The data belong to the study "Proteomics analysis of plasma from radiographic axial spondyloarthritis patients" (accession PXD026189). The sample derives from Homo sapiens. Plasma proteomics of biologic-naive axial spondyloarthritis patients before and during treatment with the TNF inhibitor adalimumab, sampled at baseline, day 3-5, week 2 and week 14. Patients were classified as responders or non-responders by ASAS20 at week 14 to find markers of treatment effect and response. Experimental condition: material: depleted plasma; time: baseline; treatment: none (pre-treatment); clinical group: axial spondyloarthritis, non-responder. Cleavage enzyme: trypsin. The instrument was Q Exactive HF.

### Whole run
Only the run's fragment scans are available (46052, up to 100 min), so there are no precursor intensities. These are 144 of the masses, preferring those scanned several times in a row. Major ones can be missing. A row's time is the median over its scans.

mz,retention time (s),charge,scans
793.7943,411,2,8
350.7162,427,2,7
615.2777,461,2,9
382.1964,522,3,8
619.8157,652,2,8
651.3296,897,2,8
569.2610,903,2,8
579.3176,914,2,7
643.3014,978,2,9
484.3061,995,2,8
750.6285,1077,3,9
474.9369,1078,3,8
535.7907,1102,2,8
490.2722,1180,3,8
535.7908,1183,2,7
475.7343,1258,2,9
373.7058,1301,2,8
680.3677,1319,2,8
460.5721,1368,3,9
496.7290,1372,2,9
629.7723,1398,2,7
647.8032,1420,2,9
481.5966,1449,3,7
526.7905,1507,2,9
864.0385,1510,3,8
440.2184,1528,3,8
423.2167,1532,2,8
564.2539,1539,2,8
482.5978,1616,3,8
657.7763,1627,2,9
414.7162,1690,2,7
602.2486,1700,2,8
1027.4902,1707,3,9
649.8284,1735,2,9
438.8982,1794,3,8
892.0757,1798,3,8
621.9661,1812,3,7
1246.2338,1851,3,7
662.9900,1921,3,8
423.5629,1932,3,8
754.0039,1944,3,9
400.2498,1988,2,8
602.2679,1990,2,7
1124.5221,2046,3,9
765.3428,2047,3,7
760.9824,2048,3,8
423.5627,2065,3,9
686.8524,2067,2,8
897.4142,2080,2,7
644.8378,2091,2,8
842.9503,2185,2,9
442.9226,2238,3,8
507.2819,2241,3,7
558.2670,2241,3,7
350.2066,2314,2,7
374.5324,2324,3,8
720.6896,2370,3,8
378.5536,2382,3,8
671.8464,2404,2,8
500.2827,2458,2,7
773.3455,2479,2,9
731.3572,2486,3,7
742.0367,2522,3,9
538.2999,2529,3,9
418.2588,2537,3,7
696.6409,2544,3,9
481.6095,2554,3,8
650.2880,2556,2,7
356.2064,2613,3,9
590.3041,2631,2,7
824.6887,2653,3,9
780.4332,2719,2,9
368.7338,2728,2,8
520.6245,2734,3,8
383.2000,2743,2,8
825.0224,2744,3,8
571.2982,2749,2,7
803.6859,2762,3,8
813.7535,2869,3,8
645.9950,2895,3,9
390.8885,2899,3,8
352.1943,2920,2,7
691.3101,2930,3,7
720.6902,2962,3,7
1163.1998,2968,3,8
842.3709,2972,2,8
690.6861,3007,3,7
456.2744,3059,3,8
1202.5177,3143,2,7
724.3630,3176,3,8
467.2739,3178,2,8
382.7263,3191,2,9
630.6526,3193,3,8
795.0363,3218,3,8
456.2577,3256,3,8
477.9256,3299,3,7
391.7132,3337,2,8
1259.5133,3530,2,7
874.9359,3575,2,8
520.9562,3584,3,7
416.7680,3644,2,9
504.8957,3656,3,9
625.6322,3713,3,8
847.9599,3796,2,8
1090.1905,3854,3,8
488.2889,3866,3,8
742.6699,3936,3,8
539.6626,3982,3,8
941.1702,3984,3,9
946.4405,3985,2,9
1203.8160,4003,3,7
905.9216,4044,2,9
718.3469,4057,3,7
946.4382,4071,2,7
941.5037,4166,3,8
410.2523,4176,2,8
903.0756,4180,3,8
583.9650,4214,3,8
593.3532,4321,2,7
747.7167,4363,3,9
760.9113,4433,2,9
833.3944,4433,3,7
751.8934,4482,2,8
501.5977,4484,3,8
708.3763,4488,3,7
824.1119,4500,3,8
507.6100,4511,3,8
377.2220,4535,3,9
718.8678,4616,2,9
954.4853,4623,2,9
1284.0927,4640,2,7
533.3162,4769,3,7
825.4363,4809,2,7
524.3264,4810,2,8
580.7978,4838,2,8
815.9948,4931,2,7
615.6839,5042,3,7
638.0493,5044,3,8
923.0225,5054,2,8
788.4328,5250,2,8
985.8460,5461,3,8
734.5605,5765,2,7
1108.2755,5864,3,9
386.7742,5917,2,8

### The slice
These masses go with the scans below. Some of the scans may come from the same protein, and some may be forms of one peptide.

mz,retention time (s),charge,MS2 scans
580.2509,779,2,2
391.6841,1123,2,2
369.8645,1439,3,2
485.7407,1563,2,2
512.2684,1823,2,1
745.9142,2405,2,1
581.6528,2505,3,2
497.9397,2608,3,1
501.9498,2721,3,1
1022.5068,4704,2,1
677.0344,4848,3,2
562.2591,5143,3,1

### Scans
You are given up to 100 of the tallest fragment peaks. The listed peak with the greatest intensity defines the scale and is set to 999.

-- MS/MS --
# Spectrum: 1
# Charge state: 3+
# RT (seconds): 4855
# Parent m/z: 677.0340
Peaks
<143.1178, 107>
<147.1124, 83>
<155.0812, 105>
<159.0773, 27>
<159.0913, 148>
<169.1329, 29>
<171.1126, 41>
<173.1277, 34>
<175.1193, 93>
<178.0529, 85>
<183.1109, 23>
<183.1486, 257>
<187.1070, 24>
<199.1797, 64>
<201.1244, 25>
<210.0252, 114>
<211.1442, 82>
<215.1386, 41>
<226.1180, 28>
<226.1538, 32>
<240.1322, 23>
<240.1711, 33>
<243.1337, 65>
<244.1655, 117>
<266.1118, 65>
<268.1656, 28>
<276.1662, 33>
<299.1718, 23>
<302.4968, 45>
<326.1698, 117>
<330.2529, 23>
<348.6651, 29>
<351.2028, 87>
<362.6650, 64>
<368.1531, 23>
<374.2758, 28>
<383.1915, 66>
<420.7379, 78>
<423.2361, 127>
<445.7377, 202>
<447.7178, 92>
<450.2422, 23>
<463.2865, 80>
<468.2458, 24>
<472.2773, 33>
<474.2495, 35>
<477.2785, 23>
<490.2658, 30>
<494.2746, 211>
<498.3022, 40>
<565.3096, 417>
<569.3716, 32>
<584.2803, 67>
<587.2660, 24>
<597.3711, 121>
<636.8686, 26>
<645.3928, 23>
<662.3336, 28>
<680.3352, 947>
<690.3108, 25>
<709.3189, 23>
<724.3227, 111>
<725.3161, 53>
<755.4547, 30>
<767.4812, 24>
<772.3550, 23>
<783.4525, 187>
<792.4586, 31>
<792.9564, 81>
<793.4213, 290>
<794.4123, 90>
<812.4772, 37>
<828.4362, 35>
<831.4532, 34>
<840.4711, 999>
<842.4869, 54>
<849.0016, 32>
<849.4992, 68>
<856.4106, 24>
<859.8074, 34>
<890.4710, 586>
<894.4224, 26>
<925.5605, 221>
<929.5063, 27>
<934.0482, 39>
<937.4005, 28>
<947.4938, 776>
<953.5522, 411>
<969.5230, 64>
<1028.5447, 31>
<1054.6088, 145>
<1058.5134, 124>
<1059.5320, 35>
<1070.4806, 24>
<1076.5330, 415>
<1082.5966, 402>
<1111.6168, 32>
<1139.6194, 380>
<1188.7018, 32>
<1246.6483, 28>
Matches:
#1 LIRDVWGIEGPIDAAFTR	almost certain
Protein: Vitronectin (VTN, P04004)
Ions assigned: 143.1178 GI-CO internal; 155.0812 GP internal; 159.0913 imm(W); 171.1126 GI internal; 175.1193 y1; 183.1486 PI-CO internal; 199.1797 a2; 211.1442 PI internal; 215.1386 IE-CO internal; 243.1337 IE internal; 268.1656 GPI internal; 276.1662 y2; 326.1698 PID internal; 383.1915 GPID internal; 420.7379 b7 2+; 423.2361 y3; 445.7377 y8 2+; 468.2458 PIDAA internal; 474.2495 y9 2+; 477.2785 b8 2+; 494.2746 y4; 498.3022 b4; 565.3096 y5; 597.3711 b5; 662.3336 y6-H2O; 680.3352 y6; 755.4547 a6; 783.4525 b6; 793.4213 y7; 812.4772 a7; 840.4711 b7; 890.4710 y8; 925.5605 a8; 947.4938 y9; 953.5522 b8; 1054.6088 a9; 1058.5134 y10-H2O; 1076.5330 y10; 1082.5966 b9; 1111.6168 a10; 1139.6194 b10; 1246.6483 y12

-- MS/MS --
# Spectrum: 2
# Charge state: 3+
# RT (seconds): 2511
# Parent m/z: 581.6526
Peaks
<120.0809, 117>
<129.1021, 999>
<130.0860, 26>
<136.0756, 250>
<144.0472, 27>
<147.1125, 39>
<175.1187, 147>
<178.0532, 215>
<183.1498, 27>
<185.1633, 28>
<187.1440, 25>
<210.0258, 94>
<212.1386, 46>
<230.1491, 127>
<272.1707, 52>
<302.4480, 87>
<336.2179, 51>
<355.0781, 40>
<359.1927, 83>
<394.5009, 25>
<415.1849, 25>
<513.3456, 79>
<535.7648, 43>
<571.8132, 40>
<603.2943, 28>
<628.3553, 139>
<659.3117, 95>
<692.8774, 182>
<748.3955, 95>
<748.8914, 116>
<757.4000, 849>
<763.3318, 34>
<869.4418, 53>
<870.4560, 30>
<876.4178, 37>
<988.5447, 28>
Matches:
#1 TKEEINELN[Deamidated]RVIQR	more likely than not
#2 TKEEIN[Deamidated]ELNRVIQR	less likely
#3 TKEEINELNRVIQ[Deamidated]R	less likely
These differ only in where the modification sits.
Ions assigned under the best match: 175.1187 y1; 212.1386 b2-H2O; 230.1491 b2; 336.2179 y5 2+; 359.1927 b3; 571.8132 y9 2+; 628.3553 y10 2+; 692.8774 y11 2+; 748.3955 y12-H2O 2+; 748.8914 y12-NH3 2+; 757.4000 y12 2+

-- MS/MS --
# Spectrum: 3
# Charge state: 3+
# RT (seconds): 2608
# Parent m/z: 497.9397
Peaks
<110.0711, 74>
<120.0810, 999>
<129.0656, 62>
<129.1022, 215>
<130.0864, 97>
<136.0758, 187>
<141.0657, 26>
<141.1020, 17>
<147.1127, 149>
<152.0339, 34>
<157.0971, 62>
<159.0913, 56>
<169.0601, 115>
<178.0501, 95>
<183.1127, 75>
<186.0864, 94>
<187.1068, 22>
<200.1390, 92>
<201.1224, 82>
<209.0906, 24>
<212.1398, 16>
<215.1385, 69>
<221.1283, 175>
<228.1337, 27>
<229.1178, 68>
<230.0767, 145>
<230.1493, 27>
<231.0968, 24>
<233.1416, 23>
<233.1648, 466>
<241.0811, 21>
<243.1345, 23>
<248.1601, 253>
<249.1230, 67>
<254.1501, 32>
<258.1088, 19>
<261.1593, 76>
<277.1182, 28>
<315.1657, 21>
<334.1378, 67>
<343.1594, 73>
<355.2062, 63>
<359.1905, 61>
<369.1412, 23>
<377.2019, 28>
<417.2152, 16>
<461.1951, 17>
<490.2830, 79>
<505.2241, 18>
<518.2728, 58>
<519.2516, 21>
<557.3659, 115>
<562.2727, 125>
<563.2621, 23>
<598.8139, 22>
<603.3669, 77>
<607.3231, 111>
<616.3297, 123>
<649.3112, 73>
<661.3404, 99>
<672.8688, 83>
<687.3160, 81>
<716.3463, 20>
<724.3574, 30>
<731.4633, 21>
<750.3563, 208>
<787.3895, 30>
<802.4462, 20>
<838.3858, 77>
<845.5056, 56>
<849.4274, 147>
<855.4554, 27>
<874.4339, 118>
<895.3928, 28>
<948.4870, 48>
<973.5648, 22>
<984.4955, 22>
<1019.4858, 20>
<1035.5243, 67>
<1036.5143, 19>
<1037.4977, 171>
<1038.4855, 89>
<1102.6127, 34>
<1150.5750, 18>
Matches:
#1 FLEQ[Deamidated]QNKLLETK	highly likely
#2 FLEQQ[Deamidated]NKLLETK	less likely
These differ only in where the modification sits.
Protein: Keratin, type II cuticular Hb3 (KRT83, P78385) (or a close relative), a common contaminant
Ions assigned under the best match: 120.0810 imm(F); 129.1022 y1-H2O; 130.0864 y1-NH3; 147.1127 y1; 215.1385 LE-CO internal; 230.1493 y2-H2O; 231.0968 ET internal; 233.1648 a2; 243.1345 LE internal; 248.1601 y2; 258.1088 Q[Deamidated]Q internal; 261.1593 b2; 359.1905 y3-H2O; 377.2019 y3; 490.2830 y4; 603.3669 y5; 607.3231 y10-H2O 2+; 616.3297 y10 2+; 672.8688 y11 2+; 731.4633 y6; 845.5056 y7; 973.5648 y8; 1102.6127 y9

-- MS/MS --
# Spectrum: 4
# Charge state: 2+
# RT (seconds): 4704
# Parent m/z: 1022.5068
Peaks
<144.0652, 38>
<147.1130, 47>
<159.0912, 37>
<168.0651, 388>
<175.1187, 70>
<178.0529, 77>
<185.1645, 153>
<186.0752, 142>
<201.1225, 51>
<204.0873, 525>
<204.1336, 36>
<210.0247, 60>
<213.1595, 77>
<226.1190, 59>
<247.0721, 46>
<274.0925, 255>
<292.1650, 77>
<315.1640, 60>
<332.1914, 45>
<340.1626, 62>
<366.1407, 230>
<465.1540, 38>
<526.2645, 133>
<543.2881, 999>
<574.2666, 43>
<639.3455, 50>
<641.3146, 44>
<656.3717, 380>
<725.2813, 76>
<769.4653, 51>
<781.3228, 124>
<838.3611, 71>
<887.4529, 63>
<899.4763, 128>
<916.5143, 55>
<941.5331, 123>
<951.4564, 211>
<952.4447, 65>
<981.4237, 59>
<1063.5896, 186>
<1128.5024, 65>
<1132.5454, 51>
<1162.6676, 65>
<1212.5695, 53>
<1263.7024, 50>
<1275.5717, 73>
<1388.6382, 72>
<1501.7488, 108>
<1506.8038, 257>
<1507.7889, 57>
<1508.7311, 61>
Matches:
#1 MDYKGDATVFFILPNQGK	highly likely
Protein: Kallistatin (SERPINA4, P29622)
Ions assigned: 147.1130 y1; 201.1225 TV internal; 204.1336 y2; 247.0721 b2; 292.1650 YK internal; 315.1640 y3-NH3; 332.1914 y3; 340.1626 PNQ internal; 526.2645 y5-NH3; 543.2881 y5; 639.3455 y6-NH3; 656.3717 y6; 769.4653 y7; 781.3228 b7; 899.4763 y16 2+; 916.5143 y8; 981.4237 b9; 1063.5896 y9; 1128.5024 b10; 1162.6676 y10; 1263.7024 y11; 1275.5717 b11; 1388.6382 b12; 1501.7488 b13; 1506.8038 y14

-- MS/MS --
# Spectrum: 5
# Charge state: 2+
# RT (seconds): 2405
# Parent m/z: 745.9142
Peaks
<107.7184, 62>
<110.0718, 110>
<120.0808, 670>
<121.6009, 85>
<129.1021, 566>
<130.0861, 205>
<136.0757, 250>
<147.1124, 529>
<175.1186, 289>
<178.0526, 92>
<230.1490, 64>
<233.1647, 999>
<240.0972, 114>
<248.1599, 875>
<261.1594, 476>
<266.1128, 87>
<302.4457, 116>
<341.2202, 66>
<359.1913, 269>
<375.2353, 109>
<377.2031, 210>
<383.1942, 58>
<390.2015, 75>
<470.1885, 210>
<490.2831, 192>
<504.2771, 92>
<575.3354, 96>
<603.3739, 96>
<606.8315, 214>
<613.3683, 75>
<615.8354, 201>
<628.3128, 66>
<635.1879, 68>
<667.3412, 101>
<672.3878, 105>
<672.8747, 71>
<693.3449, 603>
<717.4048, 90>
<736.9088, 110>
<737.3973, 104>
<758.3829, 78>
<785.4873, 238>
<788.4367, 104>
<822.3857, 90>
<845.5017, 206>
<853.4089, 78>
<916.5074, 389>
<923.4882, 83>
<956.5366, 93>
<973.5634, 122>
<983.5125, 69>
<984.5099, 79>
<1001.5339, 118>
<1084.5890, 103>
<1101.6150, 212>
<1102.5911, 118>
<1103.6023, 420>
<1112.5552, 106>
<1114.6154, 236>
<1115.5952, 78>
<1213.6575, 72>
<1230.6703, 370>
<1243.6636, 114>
Compared with scan 3, this peptide measures about 0.98 Da lighter. Recurring here: scan 3's b2, y1, y2, y3, y4, y5, y7 and y8. Shifted by that mass, divided by the ion's charge: scan 3's y9 to 1101.6150, y10 2+ to 615.8354, y11 2+ to 672.3878.
Matches:
#1 FLEQQNKLLETK	almost certain
Protein: Keratin, type II cuticular Hb3 (KRT83, P78385) (or a close relative), a common contaminant
Ions assigned: 120.0808 imm(F); 129.1021 y1-H2O; 130.0861 y1-NH3; 147.1124 y1; 230.1490 y2-H2O; 233.1647 a2; 248.1599 y2; 261.1594 b2; 359.1913 y3-H2O; 377.2031 y3; 390.2015 b3; 490.2831 y4; 603.3739 y5; 606.8315 y10-H2O 2+; 615.8354 y10 2+; 628.3128 b5-H2O; 672.3878 y11 2+; 672.8747 b11 2+; 736.9088 precursor-H2O 2+; 737.3973 precursor-NH3 2+; 845.5017 y7; 956.5366 y8-NH3; 973.5634 y8; 983.5125 b8-H2O; 984.5099 b8-NH3; 1001.5339 b8; 1084.5890 y9-NH3; 1101.6150 y9; 1114.6154 b9; 1213.6575 y10-NH3; 1230.6703 y10; 1243.6636 b10

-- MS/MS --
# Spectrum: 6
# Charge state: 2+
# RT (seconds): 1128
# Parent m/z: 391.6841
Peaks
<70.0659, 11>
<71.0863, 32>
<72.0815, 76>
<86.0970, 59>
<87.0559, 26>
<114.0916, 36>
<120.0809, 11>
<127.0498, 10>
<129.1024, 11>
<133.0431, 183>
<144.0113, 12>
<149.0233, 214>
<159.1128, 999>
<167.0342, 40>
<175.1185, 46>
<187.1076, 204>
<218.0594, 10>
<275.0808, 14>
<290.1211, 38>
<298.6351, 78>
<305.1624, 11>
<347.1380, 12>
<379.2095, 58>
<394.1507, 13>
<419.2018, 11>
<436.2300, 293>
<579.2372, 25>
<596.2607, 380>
Matches:
#1 SVC[Carbamidomethyl]GGFR	almost certain
Protein: Keratin, type II cuticular Hb3 (KRT83, P78385) (or a close relative), a common contaminant
Ions assigned: 72.0815 imm(V); 120.0809 imm(F); 133.0431 imm(C(cam)); 159.1128 a2; 175.1185 y1; 187.1076 b2; 218.0594 C[Carbamidomethyl]G internal; 275.0808 C[Carbamidomethyl]GG internal; 290.1211 y5-NH3 2+; 298.6351 y5 2+; 305.1624 y2-NH3; 347.1380 b3; 379.2095 y3; 419.2018 y4-NH3; 436.2300 y4; 579.2372 y5-NH3; 596.2607 y5

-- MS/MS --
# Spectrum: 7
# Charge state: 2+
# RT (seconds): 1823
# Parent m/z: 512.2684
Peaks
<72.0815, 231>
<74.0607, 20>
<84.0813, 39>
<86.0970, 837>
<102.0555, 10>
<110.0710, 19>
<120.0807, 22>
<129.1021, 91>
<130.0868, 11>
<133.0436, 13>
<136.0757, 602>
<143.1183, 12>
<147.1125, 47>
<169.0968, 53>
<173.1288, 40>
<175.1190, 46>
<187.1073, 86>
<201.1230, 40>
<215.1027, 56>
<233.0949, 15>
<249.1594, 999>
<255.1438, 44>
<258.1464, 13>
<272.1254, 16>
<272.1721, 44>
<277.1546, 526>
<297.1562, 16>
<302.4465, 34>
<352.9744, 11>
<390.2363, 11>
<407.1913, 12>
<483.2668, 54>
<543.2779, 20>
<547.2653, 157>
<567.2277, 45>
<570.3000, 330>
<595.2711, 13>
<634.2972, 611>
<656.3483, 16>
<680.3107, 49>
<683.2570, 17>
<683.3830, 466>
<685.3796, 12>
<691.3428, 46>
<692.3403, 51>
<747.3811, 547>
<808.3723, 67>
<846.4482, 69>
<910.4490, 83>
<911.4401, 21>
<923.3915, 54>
Matches:
#1 IYISGM[Oxidation]APR	almost certain
Protein: Vitronectin (VTN, P04004)
Ions assigned: 86.0970 imm(L/I); 136.0757 imm(Y); 169.0968 AP internal; 173.1288 IS-CO internal; 175.1190 y1; 201.1230 IS internal; 249.1594 a2; 255.1438 y2-NH3; 258.1464 ISG internal; 272.1721 y2; 277.1546 b2; 390.2363 b3; 483.2668 y5-CH4SO; 547.2653 y5; 570.3000 y6-CH4SO; 634.2972 y6; 683.3830 y7-CH4SO; 747.3811 y7; 846.4482 y8-CH4SO; 910.4490 y8

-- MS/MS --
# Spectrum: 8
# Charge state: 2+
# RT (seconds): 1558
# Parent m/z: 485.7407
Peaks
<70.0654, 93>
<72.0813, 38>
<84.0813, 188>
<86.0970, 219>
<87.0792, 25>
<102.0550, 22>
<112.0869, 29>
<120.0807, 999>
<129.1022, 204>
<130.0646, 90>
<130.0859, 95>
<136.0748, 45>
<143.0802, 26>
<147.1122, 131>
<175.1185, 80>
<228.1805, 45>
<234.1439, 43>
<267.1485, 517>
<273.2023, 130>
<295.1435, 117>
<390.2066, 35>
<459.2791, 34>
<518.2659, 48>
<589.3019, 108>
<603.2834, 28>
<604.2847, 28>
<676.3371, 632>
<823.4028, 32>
Matches:
#1 FFSAQTNR	almost certain
Protein: Kallistatin (SERPINA4, P29622)
Ions assigned: 112.0869 imm(R-NH3); 120.0807 imm(F); 175.1185 y1; 267.1485 a2; 295.1435 b2; 390.2066 y3; 518.2659 y4; 589.3019 y5; 676.3371 y6; 823.4028 y7

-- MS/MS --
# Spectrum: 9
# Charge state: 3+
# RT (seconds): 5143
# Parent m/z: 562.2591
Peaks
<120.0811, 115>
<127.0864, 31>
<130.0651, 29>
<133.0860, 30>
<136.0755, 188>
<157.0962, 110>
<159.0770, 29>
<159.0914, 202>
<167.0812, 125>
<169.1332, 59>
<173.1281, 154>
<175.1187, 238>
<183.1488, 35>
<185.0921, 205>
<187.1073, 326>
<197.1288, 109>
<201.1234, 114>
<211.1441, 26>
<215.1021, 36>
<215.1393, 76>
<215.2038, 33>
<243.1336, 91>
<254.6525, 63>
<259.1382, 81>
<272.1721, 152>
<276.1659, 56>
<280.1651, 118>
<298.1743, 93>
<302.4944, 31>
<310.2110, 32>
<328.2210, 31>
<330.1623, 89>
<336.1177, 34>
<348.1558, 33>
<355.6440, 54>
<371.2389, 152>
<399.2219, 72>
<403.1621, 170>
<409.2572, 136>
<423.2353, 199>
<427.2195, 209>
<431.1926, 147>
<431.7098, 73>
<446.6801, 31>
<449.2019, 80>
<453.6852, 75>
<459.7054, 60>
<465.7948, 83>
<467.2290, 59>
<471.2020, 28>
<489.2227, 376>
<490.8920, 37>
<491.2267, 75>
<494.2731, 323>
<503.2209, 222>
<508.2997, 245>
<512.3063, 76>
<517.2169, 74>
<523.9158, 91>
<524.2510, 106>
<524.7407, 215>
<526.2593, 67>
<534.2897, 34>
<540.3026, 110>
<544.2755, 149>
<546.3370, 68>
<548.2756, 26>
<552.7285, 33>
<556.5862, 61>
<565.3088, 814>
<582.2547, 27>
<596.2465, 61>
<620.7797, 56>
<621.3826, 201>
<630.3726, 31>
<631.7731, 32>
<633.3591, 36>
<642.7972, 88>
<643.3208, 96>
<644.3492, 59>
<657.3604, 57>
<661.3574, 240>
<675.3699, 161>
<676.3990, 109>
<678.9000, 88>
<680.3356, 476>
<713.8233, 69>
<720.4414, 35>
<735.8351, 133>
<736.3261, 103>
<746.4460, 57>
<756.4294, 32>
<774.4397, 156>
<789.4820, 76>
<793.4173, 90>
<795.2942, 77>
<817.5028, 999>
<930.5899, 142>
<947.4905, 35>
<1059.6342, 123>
Relative to scan 1, this peptide measures about 344.32 Da lighter. Shared peaks include that scan's y1, y2, y3, y4, y5, y6, y7 and y9. Shifted by that mass: scan 1's b10 to 795.2942 (b7 here).
Matches:
#1 DVWGIEGPIDAAFTR plus a calcium ion in place of two protons (+37.947 Da), site not determined	highly likely
Protein: Vitronectin (VTN, P04004)
Ions assigned: 120.0811 imm(F); 159.0914 imm(W); 175.1187 y1; 187.1073 a2; 215.1021 b2; 259.1382 y2-NH3; 276.1659 y2; 423.2353 y3; 490.8920 y13 3+; 494.2731 y4; 523.9158 y14 3+; 524.2510 y14 3+ iso1; 548.2756 y5-NH3; 556.5862 precursor-NH3 3+; 565.3088 y5; 642.7972 y12 2+; 680.3356 y6; 735.8351 y13 2+; 793.4173 y7; 795.2942 b7; 947.4905 y9

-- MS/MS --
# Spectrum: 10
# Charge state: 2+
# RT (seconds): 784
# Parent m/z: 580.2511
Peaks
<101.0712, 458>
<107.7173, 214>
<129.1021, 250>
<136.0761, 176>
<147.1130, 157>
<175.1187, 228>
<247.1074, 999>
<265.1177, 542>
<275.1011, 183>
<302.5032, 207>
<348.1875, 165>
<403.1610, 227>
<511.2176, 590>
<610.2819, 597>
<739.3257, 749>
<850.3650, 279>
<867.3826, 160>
Matches:
#1 EYQEVM[Dioxidation]NSK	highly likely
Protein: Keratin, type II cuticular Hb3 (KRT83, P78385) (or a close relative), a common contaminant
Ions assigned: 101.0712 imm(Q); 129.1021 y1-H2O; 136.0761 imm(Y); 147.1130 y1; 247.1074 y4-H2O 2+; 265.1177 a2; 275.1011 b2-H2O; 348.1875 y3; 403.1610 b3-H2O; 511.2176 y4; 610.2819 y5; 739.3257 y6; 850.3650 y7-NH3; 867.3826 y7

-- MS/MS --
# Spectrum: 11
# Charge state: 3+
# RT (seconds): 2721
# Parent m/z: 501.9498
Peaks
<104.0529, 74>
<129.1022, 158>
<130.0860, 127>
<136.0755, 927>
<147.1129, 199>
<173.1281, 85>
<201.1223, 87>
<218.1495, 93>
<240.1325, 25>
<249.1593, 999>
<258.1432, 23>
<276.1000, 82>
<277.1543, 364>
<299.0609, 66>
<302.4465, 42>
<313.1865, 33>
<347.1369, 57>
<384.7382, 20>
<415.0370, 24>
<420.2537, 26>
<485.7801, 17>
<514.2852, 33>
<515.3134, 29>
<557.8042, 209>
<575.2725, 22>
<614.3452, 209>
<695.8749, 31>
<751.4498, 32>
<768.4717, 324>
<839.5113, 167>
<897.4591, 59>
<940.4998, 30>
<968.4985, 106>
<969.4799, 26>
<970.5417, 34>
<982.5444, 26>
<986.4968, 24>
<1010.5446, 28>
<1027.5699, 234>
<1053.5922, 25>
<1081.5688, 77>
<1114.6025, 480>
Relative to scan 7, this peptide measures about 480.31 Da heavier. Shared peaks include that scan's b2. Moved by the same mass: scan 7's y5 to 1027.5699 (y10 here), y6 to 1114.6025 (y11 here).
Matches:
#1 IYISGMAPRPSLAK	almost certain
Protein: Vitronectin (VTN, P04004)
Ions assigned: 104.0529 imm(M); 129.1022 y1-H2O; 130.0860 y1-NH3; 136.0755 imm(Y); 147.1129 y1; 201.1223 y2-NH3; 218.1495 y2; 240.1325 ISG-H2O internal; 249.1593 a2; 258.1432 ISG internal; 276.1000 SGM internal; 277.1543 b2; 347.1369 SGMA internal; 384.7382 y7 2+; 420.2537 y8 2+; 485.7801 y9 2+; 514.2852 y10 2+; 515.3134 y5; 557.8042 y11 2+; 614.3452 y12 2+; 695.8749 y13 2+; 751.4498 y7-NH3; 768.4717 y7; 839.5113 y8; 970.5417 y9; 1010.5446 y10-NH3; 1027.5699 y10; 1114.6025 y11

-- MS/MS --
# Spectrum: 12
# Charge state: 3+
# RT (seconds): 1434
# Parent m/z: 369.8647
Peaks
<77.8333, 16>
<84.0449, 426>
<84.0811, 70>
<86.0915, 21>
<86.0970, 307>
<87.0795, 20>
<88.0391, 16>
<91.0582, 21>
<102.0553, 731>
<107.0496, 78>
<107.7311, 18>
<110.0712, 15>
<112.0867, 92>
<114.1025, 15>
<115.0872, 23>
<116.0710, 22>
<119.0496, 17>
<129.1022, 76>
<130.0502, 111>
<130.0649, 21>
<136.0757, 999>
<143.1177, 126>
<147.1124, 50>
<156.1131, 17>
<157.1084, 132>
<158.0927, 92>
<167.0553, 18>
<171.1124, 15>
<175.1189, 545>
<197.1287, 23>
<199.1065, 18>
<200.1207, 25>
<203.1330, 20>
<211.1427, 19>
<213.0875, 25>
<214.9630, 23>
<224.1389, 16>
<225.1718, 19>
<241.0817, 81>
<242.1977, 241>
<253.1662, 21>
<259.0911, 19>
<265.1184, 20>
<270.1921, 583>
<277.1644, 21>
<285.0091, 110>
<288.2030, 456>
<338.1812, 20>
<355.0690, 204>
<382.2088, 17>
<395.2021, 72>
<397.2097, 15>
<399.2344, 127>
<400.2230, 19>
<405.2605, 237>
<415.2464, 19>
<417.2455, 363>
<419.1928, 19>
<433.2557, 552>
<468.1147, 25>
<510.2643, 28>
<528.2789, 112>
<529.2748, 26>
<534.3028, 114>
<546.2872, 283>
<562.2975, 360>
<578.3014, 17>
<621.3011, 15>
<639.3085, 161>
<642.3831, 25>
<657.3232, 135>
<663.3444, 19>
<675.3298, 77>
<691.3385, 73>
Matches:
#1 RLYEEEIR	almost certain
Protein: Keratin, type II cuticular Hb3 (KRT83, P78385) (or a close relative), a common contaminant
Ions assigned: 84.0449 imm(E-H2O); 86.0970 imm(L/I); 102.0553 imm(E); 112.0867 imm(R-NH3); 136.0757 imm(Y); 157.1084 y1-H2O; 158.0927 y1-NH3; 175.1189 y1; 200.1207 y3-H2O 2+; 241.0817 EE-H2O internal; 242.1977 a2; 253.1662 b2-NH3; 259.0911 EE internal; 270.1921 b2; 288.2030 y2; 399.2344 y3-H2O; 400.2230 y3-NH3; 405.2605 a3; 415.2464 b3-H2O; 417.2455 y3; 433.2557 b3; 528.2789 y4-H2O; 534.3028 a4; 546.2872 y4; 562.2975 b4; 657.3232 y5-H2O; 663.3444 a5; 675.3298 y5; 691.3385 b5

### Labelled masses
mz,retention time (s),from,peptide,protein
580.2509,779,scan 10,EYQEVM[Dioxidation]NSK,"KRT83 (or a close relative), a contaminant"
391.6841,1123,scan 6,SVC[Carbamidomethyl]GGFR,"KRT83 (or a close relative), a contaminant"
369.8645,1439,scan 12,RLYEEEIR,"KRT83 (or a close relative), a contaminant"
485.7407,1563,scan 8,FFSAQTNR,SERPINA4
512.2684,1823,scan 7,IYISGM[Oxidation]APR,VTN
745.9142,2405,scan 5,FLEQQNKLLETK,"KRT83 (or a close relative), a contaminant"
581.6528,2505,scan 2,TKEEINELN[Deamidated]RVIQR (site uncertain),-
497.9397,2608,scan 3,FLEQ[Deamidated]QNKLLETK (site uncertain),"KRT83 (or a close relative), a contaminant"
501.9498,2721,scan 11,IYISGMAPRPSLAK,VTN
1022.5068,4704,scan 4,MDYKGDATVFFILPNQGK,SERPINA4
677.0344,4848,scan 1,LIRDVWGIEGPIDAAFTR,VTN
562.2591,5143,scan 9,DVWGIEGPIDAAFTR + a calcium ion in place of two protons (+37.947 Da) (site open),VTN

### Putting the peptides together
- Scans 1, 7, 9 and 11: 4 peptides of Vitronectin (VTN, P04004). These scans cover residues 195-212 and 354-367 of its 478 residues.
- Scans 3, 5, 6, 10 and 12: 4 peptides of Keratin, type II cuticular Hb3 (KRT83, P78385), a common contaminant. These scans cover residues 54-60, 131-142, 246-253 and 393-401 of its 493 residues. Each could also come from a close relative.
- Scans 4 and 8: 2 peptides of Kallistatin (SERPINA4, P29622). These scans cover residues 268-285 and 387-394 of its 427 residues.